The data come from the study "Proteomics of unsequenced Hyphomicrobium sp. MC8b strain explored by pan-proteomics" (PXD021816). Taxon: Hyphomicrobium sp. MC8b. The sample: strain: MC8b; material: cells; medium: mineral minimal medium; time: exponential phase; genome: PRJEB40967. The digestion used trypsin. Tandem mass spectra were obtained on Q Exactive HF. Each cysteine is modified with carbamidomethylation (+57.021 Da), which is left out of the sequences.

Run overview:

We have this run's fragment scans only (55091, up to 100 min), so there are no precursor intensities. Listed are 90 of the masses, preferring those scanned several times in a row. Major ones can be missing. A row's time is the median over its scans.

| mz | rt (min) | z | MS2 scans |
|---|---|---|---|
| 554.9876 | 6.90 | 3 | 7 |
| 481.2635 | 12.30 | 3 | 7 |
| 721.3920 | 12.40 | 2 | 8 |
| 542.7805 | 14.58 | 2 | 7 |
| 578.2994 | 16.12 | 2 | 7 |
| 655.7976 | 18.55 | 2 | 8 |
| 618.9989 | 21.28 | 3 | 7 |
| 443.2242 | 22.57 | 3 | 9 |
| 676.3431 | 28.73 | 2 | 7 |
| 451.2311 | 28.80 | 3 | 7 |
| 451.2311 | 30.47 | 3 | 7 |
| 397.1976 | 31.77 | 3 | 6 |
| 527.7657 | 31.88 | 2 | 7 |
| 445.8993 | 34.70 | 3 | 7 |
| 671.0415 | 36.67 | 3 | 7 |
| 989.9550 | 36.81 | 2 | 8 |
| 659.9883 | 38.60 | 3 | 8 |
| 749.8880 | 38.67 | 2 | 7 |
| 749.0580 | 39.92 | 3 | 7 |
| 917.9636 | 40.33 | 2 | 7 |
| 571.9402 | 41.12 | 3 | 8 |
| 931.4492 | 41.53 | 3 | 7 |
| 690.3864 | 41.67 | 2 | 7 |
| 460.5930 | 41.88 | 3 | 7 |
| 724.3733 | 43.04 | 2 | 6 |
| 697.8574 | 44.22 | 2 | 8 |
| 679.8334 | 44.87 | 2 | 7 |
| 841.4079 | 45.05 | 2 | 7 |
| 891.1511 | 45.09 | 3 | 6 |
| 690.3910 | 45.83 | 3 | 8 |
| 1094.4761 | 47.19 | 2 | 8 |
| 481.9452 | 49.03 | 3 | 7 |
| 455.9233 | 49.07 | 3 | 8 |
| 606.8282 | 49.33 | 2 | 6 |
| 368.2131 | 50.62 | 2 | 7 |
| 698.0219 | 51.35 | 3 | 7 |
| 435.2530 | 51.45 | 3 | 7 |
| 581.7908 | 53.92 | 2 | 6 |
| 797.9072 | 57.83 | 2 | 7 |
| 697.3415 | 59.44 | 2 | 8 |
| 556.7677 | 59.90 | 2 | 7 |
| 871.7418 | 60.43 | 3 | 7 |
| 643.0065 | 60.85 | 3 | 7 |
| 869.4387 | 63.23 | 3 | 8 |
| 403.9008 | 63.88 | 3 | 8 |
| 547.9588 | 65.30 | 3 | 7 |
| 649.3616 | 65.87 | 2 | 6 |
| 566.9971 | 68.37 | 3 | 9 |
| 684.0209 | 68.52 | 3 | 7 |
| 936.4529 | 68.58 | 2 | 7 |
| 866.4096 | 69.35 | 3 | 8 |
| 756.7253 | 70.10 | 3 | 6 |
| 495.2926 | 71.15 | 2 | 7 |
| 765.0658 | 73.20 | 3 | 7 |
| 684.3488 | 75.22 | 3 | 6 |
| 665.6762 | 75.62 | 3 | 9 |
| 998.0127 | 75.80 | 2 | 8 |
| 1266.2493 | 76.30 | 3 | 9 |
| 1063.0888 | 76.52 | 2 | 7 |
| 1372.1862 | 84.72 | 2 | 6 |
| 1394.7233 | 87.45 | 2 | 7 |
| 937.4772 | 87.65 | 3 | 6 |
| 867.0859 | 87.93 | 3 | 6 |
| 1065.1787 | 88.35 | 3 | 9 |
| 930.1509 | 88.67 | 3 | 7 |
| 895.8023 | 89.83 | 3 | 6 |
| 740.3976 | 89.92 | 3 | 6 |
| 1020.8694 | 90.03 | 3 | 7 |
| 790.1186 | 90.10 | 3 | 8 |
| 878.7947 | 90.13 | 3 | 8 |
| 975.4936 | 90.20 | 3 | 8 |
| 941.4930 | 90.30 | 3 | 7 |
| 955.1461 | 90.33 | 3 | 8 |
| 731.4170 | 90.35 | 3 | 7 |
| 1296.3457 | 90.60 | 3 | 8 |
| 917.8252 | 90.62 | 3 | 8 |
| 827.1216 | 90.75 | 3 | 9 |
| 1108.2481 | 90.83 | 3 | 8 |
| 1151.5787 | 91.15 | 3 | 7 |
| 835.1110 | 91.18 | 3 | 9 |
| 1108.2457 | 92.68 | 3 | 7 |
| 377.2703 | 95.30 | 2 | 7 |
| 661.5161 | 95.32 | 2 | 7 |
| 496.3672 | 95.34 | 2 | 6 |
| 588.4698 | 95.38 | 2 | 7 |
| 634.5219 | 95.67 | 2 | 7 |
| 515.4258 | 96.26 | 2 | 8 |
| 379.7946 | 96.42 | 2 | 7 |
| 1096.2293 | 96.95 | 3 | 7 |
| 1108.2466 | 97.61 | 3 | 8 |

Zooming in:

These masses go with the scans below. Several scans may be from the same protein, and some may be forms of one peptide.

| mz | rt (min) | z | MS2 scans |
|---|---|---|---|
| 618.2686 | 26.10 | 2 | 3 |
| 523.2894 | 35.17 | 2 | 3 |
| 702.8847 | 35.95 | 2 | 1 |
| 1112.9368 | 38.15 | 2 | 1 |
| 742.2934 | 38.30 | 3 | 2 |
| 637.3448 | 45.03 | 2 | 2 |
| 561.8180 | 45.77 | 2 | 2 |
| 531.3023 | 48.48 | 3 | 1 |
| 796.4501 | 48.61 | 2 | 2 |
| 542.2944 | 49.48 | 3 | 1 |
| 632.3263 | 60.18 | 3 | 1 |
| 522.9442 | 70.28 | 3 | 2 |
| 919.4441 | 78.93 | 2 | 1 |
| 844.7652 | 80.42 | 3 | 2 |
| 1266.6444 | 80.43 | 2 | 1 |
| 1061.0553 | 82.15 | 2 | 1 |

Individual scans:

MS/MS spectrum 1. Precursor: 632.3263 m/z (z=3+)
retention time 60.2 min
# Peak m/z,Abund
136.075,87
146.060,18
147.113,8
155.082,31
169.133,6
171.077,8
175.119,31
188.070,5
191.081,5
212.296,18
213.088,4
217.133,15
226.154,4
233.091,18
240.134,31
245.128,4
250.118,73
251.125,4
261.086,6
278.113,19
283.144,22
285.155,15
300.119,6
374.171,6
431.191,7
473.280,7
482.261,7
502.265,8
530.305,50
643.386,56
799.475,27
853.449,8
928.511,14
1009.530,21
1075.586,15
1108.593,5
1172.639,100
Interpretation: NYSTEKPFEGVIGNIAR
Confidence: 0.99
Interpreted peaks:
* 1172.639 = y11
* 136.075 = imm. Y
* 250.118 = a2
* 643.386 = y6
* 530.305 = y5
* 175.119 = y1
* 799.475 = y8
* 278.113 = b2
* 285.155 = IGN internal
* 1075.586 = y10
* 217.133 = PF-CO internal
* 928.511 = y9
* 502.265 = EKPF internal
* 431.191 = PFEG internal
* 473.280 = y4
* 261.086 = b2-NH3
* 374.171 = PFE internal
* 226.154 = KP internal
* 245.128 = PF internal

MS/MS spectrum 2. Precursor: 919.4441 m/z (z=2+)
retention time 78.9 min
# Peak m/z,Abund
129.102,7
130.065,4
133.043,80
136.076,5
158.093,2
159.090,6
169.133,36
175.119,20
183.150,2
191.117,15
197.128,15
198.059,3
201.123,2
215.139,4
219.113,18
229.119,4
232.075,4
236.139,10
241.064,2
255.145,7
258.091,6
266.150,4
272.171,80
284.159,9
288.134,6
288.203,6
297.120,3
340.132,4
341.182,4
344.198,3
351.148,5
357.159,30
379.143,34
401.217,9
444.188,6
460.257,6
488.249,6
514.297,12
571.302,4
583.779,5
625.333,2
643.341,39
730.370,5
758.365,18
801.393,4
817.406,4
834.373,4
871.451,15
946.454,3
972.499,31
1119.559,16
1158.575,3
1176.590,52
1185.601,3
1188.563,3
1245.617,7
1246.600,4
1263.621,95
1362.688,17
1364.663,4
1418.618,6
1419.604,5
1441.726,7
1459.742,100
Interpretation: FACPVSGFTIDEIEPR
Confidence: 0.99
Interpreted peaks:
* 1459.742 = y13
* 1263.621 = y11
* 272.171 = y2
* 133.043 = imm. C(cam)
* 1176.590 = y10
* 643.341 = y5
* 169.133 = PV-CO internal
* 379.143 = b3
* 972.499 = y8
* 357.159 = CPV internal
* 175.119 = y1
* 758.365 = y6
* 219.113 = b2
* 1362.688 = y12
* 1119.559 = y9
* 197.128 = PV internal
* 191.117 = a2
* 871.451 = y7
* 514.297 = y4
* 284.159 = PVS internal
* 401.217 = y3
* 255.145 = y2-NH3
* 1441.726 = y13-H2O
* 1245.617 = y11-H2O
* 444.188 = CPVS internal
* 258.091 = CP internal
* 488.249 = PVSGF internal
* 351.148 = a3
* 730.370 = y13++
* 1246.600 = y11-NH3
* 232.075 = AC internal
* 341.182 = PVSG internal
* 266.150 = PVS-H2O internal
* 229.119 = ID internal
* 215.139 = TI internal
* 1158.575 = y10-H2O
* 158.093 = y1-NH3
* 201.123 = ID-CO internal
* 625.333 = y5-H2O

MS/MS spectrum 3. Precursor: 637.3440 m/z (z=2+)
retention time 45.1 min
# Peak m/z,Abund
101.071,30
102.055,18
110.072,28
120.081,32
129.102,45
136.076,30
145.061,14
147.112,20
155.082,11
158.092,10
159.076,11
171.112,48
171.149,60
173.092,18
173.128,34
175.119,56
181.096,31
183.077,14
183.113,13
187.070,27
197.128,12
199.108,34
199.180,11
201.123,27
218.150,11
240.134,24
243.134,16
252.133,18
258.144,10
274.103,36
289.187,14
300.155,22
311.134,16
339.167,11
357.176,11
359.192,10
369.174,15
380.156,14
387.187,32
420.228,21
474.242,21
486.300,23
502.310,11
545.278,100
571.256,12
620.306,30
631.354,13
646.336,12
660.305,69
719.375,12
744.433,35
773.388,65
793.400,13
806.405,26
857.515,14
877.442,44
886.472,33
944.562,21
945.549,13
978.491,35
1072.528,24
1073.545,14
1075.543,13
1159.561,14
Interpretation: VVPTASVAEMAAK
Confidence: 0.99
Interpreted peaks:
* 171.149 = a2
* 129.102 = y1-H2O
* 877.442 = y9
* 978.491 = y10
* 620.306 = y6
* 201.123 = y2-NH3
* 806.405 = y8
* 420.228 = y4
* 147.112 = y1
* 102.055 = imm. E
* 289.187 = y3
* 1075.543 = y11
* 719.375 = y7
* 218.150 = y2
Likely interfering peptide: LSGELLDAANNR, 2+, precursor 636.83. Ions: y1 175.119, b3 258.144, b4 387.187, y4 474.242, y5 545.278, y6 660.305, y7 773.388, y8 886.472, y11 1159.561

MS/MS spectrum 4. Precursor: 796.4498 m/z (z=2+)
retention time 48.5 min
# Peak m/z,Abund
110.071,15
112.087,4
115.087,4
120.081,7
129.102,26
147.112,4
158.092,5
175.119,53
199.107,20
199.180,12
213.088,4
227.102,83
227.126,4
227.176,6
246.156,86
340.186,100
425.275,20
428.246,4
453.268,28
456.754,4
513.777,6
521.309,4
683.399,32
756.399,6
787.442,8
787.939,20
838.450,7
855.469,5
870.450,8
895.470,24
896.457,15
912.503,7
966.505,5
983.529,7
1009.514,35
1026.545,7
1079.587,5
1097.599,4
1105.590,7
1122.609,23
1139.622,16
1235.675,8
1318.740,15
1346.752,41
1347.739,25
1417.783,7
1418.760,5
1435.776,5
Interpretation: PELIINGPGGRLEAR
Confidence: 0.99
Interpreted peaks:
* 340.186 = b3
* 246.156 = y2
* 227.102 = b2
* 175.119 = y1
* 1346.752 = b13
* 1009.514 = y10-NH3
* 683.399 = y13++
* 453.268 = b4
* 895.470 = y9-NH3
* 1122.609 = y11-NH3
* 425.275 = a4
* 199.107 = a2
* 787.939 = precursor-NH3++
* 1139.622 = y11
* 1318.740 = a13
* 199.180 = LI-CO internal
* 1235.675 = y12-NH3
* 787.442 = precursor-H2O++
* 1026.545 = y10
* 1417.783 = b14
* 838.450 = y8-NH3
* 912.503 = y9
* 227.176 = LI internal
* 513.777 = y10++
* 855.469 = y8
* 158.092 = y1-NH3
* 112.087 = imm. R-NH3
* 456.754 = y9++
* 428.246 = y8++

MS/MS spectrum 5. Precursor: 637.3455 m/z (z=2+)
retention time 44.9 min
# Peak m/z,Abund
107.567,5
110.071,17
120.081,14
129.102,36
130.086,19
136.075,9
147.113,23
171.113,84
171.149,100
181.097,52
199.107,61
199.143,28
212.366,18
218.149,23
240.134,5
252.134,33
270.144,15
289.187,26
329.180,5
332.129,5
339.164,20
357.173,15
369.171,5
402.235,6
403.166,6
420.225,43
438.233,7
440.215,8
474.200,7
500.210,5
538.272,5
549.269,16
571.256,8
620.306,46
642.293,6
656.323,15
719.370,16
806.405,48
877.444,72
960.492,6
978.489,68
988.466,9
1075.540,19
The same precursor as scan 3 and at about the same time. Shared peaks include scan 3's y3, y4, y6, y7, y8, y9, y10 and y11.
Interpretation: VVPTASVAEMAAK
Confidence: 0.99
Interpreted peaks:
* 171.149 = a2
* 171.113 = VA internal
* 877.444 = y9
* 978.489 = y10
* 199.107 = PT internal
* 181.097 = PT-H2O internal
* 806.405 = y8
* 620.306 = y6
* 420.225 = y4
* 129.102 = y1-H2O
* 252.134 = PTA-H2O internal
* 199.143 = b2
* 289.187 = y3
* 218.149 = y2
* 147.113 = y1
* 1075.540 = y11
* 130.086 = y1-NH3
* 719.370 = y7
* 549.269 = y5
* 270.144 = PTA internal
* 357.173 = PTAS internal
* 403.166 = AEMA internal
* 538.272 = y11++
* 329.180 = ASVA internal
* 332.129 = AEM internal

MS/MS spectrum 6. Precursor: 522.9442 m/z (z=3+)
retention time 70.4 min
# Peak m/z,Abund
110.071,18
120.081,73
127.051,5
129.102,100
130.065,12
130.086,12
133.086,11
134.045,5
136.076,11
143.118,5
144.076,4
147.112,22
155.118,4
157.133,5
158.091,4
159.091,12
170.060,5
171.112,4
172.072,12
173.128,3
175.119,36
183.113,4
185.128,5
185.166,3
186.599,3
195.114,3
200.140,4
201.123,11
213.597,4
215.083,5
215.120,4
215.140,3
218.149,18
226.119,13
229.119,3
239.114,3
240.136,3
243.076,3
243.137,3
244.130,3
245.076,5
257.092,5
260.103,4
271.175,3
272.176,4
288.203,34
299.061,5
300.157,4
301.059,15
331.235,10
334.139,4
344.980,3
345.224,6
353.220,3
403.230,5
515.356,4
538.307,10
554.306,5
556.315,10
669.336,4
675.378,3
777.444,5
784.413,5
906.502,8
Interpretation: unknown

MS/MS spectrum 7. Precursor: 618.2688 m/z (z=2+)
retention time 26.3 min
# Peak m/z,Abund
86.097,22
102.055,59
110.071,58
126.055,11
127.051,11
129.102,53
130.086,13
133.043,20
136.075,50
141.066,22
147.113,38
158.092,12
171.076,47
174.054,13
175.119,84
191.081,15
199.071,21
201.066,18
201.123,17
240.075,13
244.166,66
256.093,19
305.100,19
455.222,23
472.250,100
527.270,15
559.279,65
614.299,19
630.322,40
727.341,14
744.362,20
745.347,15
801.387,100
Interpretation: unidentified

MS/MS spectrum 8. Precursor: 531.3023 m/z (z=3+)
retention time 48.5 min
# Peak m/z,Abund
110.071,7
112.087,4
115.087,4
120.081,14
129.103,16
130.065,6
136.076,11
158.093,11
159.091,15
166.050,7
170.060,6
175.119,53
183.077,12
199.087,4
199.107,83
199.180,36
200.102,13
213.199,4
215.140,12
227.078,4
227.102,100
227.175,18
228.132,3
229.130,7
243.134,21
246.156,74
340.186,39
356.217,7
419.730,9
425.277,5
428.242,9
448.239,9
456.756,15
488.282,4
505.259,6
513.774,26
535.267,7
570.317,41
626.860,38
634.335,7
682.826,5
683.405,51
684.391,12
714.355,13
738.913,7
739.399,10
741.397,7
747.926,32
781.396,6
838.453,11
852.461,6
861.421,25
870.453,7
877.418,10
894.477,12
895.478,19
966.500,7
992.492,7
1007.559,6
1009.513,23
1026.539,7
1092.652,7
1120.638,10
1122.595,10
The same neutral mass as scan 4, at another charge and at about the same time. The peaks in common include scan 4's b3, y1, y2, y8++, y9++, y10, y10++ and y13++.
Interpretation: PELIINGPGGRLEAR
Confidence: 0.99
Interpreted peaks:
* 227.102 = b2
* 199.107 = a2
* 246.156 = y2
* 175.119 = y1
* 683.405 = y13++
* 570.317 = y11++
* 340.186 = b3
* 626.860 = y12++
* 199.180 = LI-CO internal
* 747.926 = y14++
* 513.774 = y10++
* 1009.513 = y10-NH3
* 243.134 = EL internal
* 895.478 = y9-NH3
* 227.175 = LI internal
* 456.756 = y9++
* 215.140 = EL-CO internal
* 158.093 = y1-NH3
* 838.453 = y8-NH3
* 1122.595 = y11-NH3
* 419.730 = y8-NH3++
* 428.242 = y8++
* 448.239 = y9-NH3++
* 741.397 = y7-NH3
* 738.913 = y14-H2O++
* 1026.539 = y10
* 229.130 = y2-NH3
* 356.217 = ELI internal
* 505.259 = y10-NH3++
* 112.087 = imm. R-NH3
* 488.282 = y4
* 228.132 = IN internal

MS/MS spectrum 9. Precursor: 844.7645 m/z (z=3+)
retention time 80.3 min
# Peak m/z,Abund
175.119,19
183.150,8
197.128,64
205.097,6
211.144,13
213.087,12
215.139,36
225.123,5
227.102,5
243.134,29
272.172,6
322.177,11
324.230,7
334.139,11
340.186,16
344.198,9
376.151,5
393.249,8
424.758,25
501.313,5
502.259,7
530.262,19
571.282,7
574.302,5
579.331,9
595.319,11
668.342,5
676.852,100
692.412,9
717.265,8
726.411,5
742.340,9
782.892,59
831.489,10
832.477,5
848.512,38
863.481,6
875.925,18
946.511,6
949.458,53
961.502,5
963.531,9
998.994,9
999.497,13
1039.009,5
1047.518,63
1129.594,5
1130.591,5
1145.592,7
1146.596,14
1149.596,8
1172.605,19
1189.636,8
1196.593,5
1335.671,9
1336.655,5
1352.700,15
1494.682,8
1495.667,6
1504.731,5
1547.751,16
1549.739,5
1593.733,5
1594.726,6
Interpretation: ELPVPVFGEPDYPEDLRLQYR
Confidence: 0.99
Interpreted peaks:
* 676.852 = y10++
* 197.128 = PV internal
* 1047.518 = y17++
* 782.892 = y12++
* 949.458 = y15++
* 848.512 = y6
* 215.139 = a2
* 243.134 = b2
* 424.758 = y6++
* 530.262 = PVFGE internal
* 175.119 = y1
* 1172.605 = y9-NH3
* 875.925 = y14++
* 1547.751 = y12-NH3
* 340.186 = b3
* 1352.700 = y10
* 999.497 = y16++ iso1
* 211.144 = LP internal
* 213.087 = PD internal
* 322.177 = b3-H2O
* 334.139 = FGE internal
* 595.319 = y9++
* 831.489 = y6-NH3
* 998.994 = y16++
* 579.331 = y4
* 344.198 = PVF internal
* 1335.671 = y10-NH3
* 963.531 = y7
* 393.249 = PVPV internal
* 1189.636 = y9
* 183.150 = LP-CO internal
* 1145.592 = y19++
* 946.511 = y7-NH3
* 205.097 = FG internal
* 376.151 = PDY internal
* 225.123 = b2-H2O
* 1039.009 = y17-NH3++
* 668.342 = y10-NH3++
* 227.102 = EP internal

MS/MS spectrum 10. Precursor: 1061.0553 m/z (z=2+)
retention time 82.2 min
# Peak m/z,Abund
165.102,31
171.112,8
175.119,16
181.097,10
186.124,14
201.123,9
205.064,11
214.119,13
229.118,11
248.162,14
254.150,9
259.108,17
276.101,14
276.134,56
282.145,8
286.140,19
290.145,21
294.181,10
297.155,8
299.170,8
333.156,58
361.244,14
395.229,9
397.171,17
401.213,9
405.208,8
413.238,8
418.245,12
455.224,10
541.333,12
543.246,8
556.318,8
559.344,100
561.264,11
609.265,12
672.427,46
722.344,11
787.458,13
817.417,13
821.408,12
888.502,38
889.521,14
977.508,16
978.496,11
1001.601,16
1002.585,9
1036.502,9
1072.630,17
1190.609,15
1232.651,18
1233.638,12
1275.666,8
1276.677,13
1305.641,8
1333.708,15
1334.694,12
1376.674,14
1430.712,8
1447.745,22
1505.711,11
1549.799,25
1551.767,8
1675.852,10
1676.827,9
Interpretation: NVSASIPVGLFTCITGVSGGGK
Confidence: 0.40
Interpreted peaks:
* 1549.799 = y16
* 186.124 = a2
* 214.119 = b2
* 1036.502 = y11
* 405.208 = y5

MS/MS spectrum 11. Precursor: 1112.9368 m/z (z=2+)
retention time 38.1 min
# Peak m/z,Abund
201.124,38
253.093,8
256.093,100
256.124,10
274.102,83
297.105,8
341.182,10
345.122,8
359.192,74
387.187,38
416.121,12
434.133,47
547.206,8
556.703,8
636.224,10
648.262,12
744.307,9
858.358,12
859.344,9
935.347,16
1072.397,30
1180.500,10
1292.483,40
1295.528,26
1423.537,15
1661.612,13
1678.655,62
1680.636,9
Interpretation: GTDICPSAMGYHNQGHDSYD
Confidence: 0.90
Interpreted peaks:
* 256.093 = b3-H2O
* 274.102 = b3
* 359.192 = a4
* 1678.655 = y15
* 1292.483 = y11
* 387.187 = b4
* 1072.397 = y9
* 935.347 = y8
* 1423.537 = y12
* 1661.612 = y15-NH3
* 636.224 = y5
* 297.105 = y2
* 345.122 = CPS internal
* 253.093 = HD internal

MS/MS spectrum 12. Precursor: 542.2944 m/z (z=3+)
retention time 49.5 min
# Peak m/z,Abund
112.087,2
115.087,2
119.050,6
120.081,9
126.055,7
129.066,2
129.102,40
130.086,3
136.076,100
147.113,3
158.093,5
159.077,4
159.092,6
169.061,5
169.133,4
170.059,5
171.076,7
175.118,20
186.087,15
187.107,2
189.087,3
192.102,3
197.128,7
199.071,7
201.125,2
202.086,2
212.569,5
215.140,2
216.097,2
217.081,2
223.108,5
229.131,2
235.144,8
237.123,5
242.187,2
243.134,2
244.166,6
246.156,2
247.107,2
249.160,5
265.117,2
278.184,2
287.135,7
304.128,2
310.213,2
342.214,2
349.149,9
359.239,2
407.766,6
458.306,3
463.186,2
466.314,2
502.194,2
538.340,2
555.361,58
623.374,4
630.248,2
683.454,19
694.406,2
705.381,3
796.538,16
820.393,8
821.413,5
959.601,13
Interpretation: ESYTGQYLKPVLAR
Confidence: 0.99
Interpreted peaks:
* 136.076 = imm. Y
* 555.361 = y5
* 175.118 = y1
* 683.454 = y6
* 796.538 = y7
* 186.087 = GQ internal
* 959.601 = y8
* 349.149 = GQY internal
* 287.135 = TGQ internal
* 197.128 = PV internal
* 199.071 = b2-H2O
* 237.123 = YT-CO internal
* 158.093 = y1-NH3
* 169.133 = PV-CO internal
* 159.077 = TG internal
* 623.374 = y11++
* 189.087 = a2
* 458.306 = y4
* 359.239 = y3
* 265.117 = YT internal
* 217.081 = b2
* 247.107 = YT-H2O internal
* 463.186 = b4-H2O
* 310.213 = PVL internal
* 112.087 = imm. R-NH3
* 246.156 = y2
* 342.214 = y3-NH3
* 278.184 = y5++
* 242.187 = LK internal
* 229.131 = y2-NH3

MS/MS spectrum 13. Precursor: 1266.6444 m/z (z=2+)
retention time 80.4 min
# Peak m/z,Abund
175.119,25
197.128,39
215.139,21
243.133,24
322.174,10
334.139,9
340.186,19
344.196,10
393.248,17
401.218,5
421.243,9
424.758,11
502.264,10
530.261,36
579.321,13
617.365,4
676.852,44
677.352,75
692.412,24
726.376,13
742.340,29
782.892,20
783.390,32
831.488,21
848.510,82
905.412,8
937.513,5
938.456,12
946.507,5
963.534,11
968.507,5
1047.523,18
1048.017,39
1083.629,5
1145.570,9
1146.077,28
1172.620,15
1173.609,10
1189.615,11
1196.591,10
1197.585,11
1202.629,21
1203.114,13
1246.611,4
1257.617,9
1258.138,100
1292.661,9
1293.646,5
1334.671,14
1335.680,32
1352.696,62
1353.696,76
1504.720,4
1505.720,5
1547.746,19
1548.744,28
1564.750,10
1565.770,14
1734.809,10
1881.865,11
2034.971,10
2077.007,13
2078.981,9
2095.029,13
The same neutral mass as scan 9, in a different charge state and at about the same time. Recurring here: that scan's y6, y7, y9, y10, y10++, y12++, y17++ and y19++.
Interpretation: ELPVPVFGEPDYPEDLRLQYR
Confidence: 0.99
Interpreted peaks:
* 1258.138 = precursor-NH3++
* 848.510 = y6
* 1353.696 = y10 iso1
* 1352.696 = y10
* 676.852 = y10++
* 197.128 = PV internal
* 1048.017 = y17++ iso1
* 530.261 = PVFGE internal
* 1335.680 = y10-NH3
* 783.390 = y12++ iso1
* 1548.744 = y12-NH3 iso1
* 175.119 = y1
* 243.133 = b2
* 831.488 = y6-NH3
* 215.139 = a2
* 782.892 = y12++
* 340.186 = b3
* 1547.746 = y12-NH3
* 1047.523 = y17++
* 393.248 = PVPV internal
* 1172.620 = y9-NH3
* 1334.671 = y10-H2O
* 579.321 = y4
* 2077.007 = y17-NH3
* 1189.615 = y9
* 963.534 = y7
* 1564.750 = y12
* 322.174 = b3-H2O
* 344.196 = PVF internal
* 334.139 = FGE internal
* 1145.570 = y19++
* 421.243 = b4-H2O
* 1257.617 = precursor-H2O++
* 401.218 = PVFG internal
* 946.507 = y7-NH3
* 968.507 = b9
* 617.365 = b6-H2O

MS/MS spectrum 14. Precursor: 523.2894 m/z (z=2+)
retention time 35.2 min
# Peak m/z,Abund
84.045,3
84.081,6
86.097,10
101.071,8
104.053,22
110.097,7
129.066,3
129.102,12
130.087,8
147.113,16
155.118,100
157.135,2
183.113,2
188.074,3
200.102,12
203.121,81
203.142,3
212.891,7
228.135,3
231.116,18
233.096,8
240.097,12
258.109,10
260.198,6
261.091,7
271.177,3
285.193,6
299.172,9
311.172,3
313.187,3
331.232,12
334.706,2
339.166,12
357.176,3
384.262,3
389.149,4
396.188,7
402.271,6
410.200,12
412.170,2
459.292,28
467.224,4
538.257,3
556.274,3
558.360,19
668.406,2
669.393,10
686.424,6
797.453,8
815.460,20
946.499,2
Interpretation: VMEQVGAAIK
Confidence: 0.99
Interpreted peaks:
* 203.121 = a2
* 459.292 = y5
* 104.053 = imm. M
* 815.460 = y8
* 558.360 = y6
* 231.116 = b2
* 147.113 = y1
* 240.097 = EQ-H2O internal
* 129.102 = y1-H2O
* 331.232 = y3
* 200.102 = GAA internal
* 339.166 = EQV-H2O internal
* 86.097 = imm. L/I
* 669.393 = y7-NH3
* 258.109 = EQ internal
* 299.172 = VGAA internal
* 233.096 = ME-CO internal
* 130.087 = y1-NH3
* 101.071 = imm. Q
* 797.453 = y8-H2O
* 261.091 = ME internal
* 686.424 = y7
* 260.198 = y2
* 402.271 = y4
* 84.081 = imm. K-NH3
* 389.149 = MEQ internal
* 84.045 = imm. E-H2O
* 129.066 = GA internal
* 313.187 = GAAI internal
* 228.135 = QV internal
* 384.262 = y4-H2O
* 357.176 = EQV internal
* 946.499 = y9

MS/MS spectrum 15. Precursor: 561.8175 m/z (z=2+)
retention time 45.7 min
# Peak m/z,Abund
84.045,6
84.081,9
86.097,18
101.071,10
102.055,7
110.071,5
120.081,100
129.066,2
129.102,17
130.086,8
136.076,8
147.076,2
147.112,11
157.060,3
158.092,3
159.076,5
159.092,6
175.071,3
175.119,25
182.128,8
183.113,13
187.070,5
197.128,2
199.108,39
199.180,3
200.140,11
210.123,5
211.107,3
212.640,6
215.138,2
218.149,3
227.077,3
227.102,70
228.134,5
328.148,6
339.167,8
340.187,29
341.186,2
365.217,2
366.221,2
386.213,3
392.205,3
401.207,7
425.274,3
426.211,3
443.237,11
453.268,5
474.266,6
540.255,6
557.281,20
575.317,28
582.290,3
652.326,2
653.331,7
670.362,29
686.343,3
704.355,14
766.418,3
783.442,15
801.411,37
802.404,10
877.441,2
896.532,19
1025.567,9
Against scan 4, this peptide measures about 469.26 Da lighter. Recurring here: that scan's b2, b3, b4 and y1. Moved by the same mass: that scan's y8 to 386.213 (y4 here), y9 to 443.237 (y5 here), y10 to 557.281 (y6 here), y11 to 670.362 (y7 here).
Interpretation: PELIINGPGGR
Confidence: 0.99
Interpreted peaks:
* 227.102 = b2
* 199.108 = a2
* 670.362 = y7
* 340.187 = b3
* 175.119 = y1
* 557.281 = y6
* 896.532 = y9
* 86.097 = imm. L/I
* 783.442 = y8
* 443.237 = y5
* 200.140 = IN-CO internal
* 1025.567 = y10
* 102.055 = imm. E
* 653.331 = y7-NH3
* 84.045 = imm. E-H2O
* 540.255 = y6-NH3
* 453.268 = b4
* 228.134 = IN internal
* 426.211 = y5-NH3
* 766.418 = y8-NH3
* 425.274 = a4
* 158.092 = y1-NH3
* 386.213 = y4

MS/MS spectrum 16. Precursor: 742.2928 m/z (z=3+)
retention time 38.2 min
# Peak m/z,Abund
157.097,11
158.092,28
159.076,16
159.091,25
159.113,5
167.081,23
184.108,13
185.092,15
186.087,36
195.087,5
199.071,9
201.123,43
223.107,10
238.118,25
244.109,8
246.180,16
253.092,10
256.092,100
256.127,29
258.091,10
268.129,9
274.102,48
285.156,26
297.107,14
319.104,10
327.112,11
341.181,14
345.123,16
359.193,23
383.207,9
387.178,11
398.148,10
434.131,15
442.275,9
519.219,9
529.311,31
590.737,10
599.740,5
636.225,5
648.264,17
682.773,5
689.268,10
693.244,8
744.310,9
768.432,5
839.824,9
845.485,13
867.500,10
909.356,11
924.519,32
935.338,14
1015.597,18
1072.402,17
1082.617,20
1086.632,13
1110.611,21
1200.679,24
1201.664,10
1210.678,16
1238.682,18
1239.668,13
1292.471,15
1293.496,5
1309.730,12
Same neutral mass as scan 11, at another charge and at about the same time. Shared peaks include that scan's b3, b4, y2, y5, y8, y9 and y11.
Interpretation: GTDICPSAMGYHNQGHDSYD
Confidence: 0.90
Interpreted peaks:
* 256.092 = b3-H2O
* 274.102 = b3
* 256.127 = PSA internal
* 238.118 = PSA-H2O internal
* 359.193 = a4
* 1072.402 = y9
* 345.123 = CPS internal
* 159.076 = b2
* 1292.471 = y11
* 935.338 = y8
* 297.107 = y2
* 387.178 = b4
* 327.112 = CPS-H2O internal
* 839.824 = y15++
* 693.244 = y6
* 636.225 = y5

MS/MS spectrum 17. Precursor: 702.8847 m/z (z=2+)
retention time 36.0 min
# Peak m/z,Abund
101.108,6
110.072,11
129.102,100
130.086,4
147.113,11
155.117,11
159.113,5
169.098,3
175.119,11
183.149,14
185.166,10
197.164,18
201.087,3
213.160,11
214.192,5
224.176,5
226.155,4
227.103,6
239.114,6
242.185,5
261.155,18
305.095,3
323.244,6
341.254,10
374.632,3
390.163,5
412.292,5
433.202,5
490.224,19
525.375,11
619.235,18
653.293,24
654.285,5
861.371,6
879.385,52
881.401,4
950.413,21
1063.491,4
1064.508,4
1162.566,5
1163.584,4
Interpretation: KLVLAPEYGGDGGK as its M+1 isotope
Confidence: 0.99
Interpreted peaks:
* 129.102 = y1-H2O
* 879.385 = y9
* 653.293 = y7
* 950.413 = y10
* 490.224 = y6
* 261.155 = y3
* 619.235 = PEYGGD internal
* 147.113 = y1
* 525.375 = b5
* 213.160 = LV internal
* 341.254 = b3
* 185.166 = LV-CO internal
* 227.103 = PE internal
* 861.371 = y9-H2O
* 101.108 = a1
* 323.244 = b3-H2O
* 390.163 = PEY internal
* 224.176 = b2-H2O
* 242.185 = b2
* 433.202 = y5
* 1162.566 = y12
* 214.192 = a2
* 130.086 = y1-NH3
* 1063.491 = y11
* 169.098 = AP internal

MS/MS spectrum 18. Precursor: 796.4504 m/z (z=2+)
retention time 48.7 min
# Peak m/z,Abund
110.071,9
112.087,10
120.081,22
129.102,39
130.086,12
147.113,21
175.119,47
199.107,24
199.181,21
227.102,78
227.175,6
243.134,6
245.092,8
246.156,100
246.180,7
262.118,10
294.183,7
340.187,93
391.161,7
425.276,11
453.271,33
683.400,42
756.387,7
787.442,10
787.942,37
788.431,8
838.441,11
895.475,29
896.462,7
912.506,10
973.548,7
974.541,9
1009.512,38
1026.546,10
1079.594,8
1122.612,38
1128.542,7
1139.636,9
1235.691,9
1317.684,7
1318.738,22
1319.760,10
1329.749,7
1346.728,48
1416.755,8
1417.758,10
Same neutral mass as scan 8, at another charge and at about the same time. Shared peaks include that scan's b2, b3, y1, y2, y10 and y13++.
Interpretation: PELIINGPGGRLEAR
Confidence: 0.99
Interpreted peaks:
* 246.156 = y2
* 340.187 = b3
* 227.102 = b2
* 1346.728 = b13
* 175.119 = y1
* 683.400 = y13++
* 1122.612 = y11-NH3
* 1009.512 = y10-NH3
* 787.942 = precursor-NH3++
* 453.271 = b4
* 895.475 = y9-NH3
* 199.107 = a2
* 1318.738 = a13
* 199.181 = LI-CO internal
* 838.441 = y8-NH3
* 425.276 = a4
* 787.442 = precursor-H2O++
* 912.506 = y9
* 1026.546 = y10
* 112.087 = imm. R-NH3
* 1417.758 = b14
* 1139.636 = y11
* 1235.691 = y12-NH3
* 243.134 = EL internal
* 227.175 = LI internal

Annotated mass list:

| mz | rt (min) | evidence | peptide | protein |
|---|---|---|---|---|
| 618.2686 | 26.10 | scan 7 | unknown | - |
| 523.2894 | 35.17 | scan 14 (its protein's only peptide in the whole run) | VMEQVGAAIK | mdh (rests on one peptide) |
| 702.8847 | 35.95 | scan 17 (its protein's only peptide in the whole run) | KLVLAPEYGGDGGK as its M+1 isotope | Glucose/arabinose dehydrogenase, beta-propeller fold (A0A1I7NF26) (rests on one peptide) |
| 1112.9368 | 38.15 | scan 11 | GTDICPSAMGYHNQGHDSYD | - |
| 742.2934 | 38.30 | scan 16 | GTDICPSAMGYHNQGHDSYD | - |
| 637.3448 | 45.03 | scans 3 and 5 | VVPTASVAEMAAK | Xaa-Pro dipeptidyl-peptidase-like domain-containing protein (A0A1I7N0H1) |
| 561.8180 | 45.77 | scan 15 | PELIINGPGGR | Xaa-Pro dipeptidyl-peptidase-like domain-containing protein (A0A1I7N0H1) |
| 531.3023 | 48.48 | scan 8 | PELIINGPGGRLEAR | Xaa-Pro dipeptidyl-peptidase-like domain-containing protein (A0A1I7N0H1) |
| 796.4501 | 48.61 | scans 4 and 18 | PELIINGPGGRLEAR | Xaa-Pro dipeptidyl-peptidase-like domain-containing protein (A0A1I7N0H1) |
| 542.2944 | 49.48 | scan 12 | ESYTGQYLKPVLAR | uvrA |
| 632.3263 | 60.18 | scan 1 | NYSTEKPFEGVIGNIAR | uvrA |
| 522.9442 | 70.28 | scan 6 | unknown | - |
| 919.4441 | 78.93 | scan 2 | FACPVSGFTIDEIEPR | uvrA |
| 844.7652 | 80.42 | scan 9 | ELPVPVFGEPDYPEDLRLQYR | - |
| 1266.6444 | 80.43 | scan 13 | ELPVPVFGEPDYPEDLRLQYR | - |
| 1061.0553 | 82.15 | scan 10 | NVSASIPVGLFTCITGVSGGGK (only a guess) | uvrA, if the peptide is right |

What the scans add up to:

- Scans 1, 2 and 12: 3 peptides of UvrABC system protein A (uvrA, A0A1I7N2N1, Hyphomicrobium facile). These scans cover residues 282-297, 400-416 and 963-976 of its 988 residues. Scan 10 may belong here too.
- Scans 3, 4, 5, 8, 15 and 18: 3 peptides of Xaa-Pro dipeptidyl-peptidase-like domain-containing protein (SAMN04488557_0940, A0A1I7N0H1, Hyphomicrobium facile). These scans cover residues 2-16 and 159-171 of its 260 residues.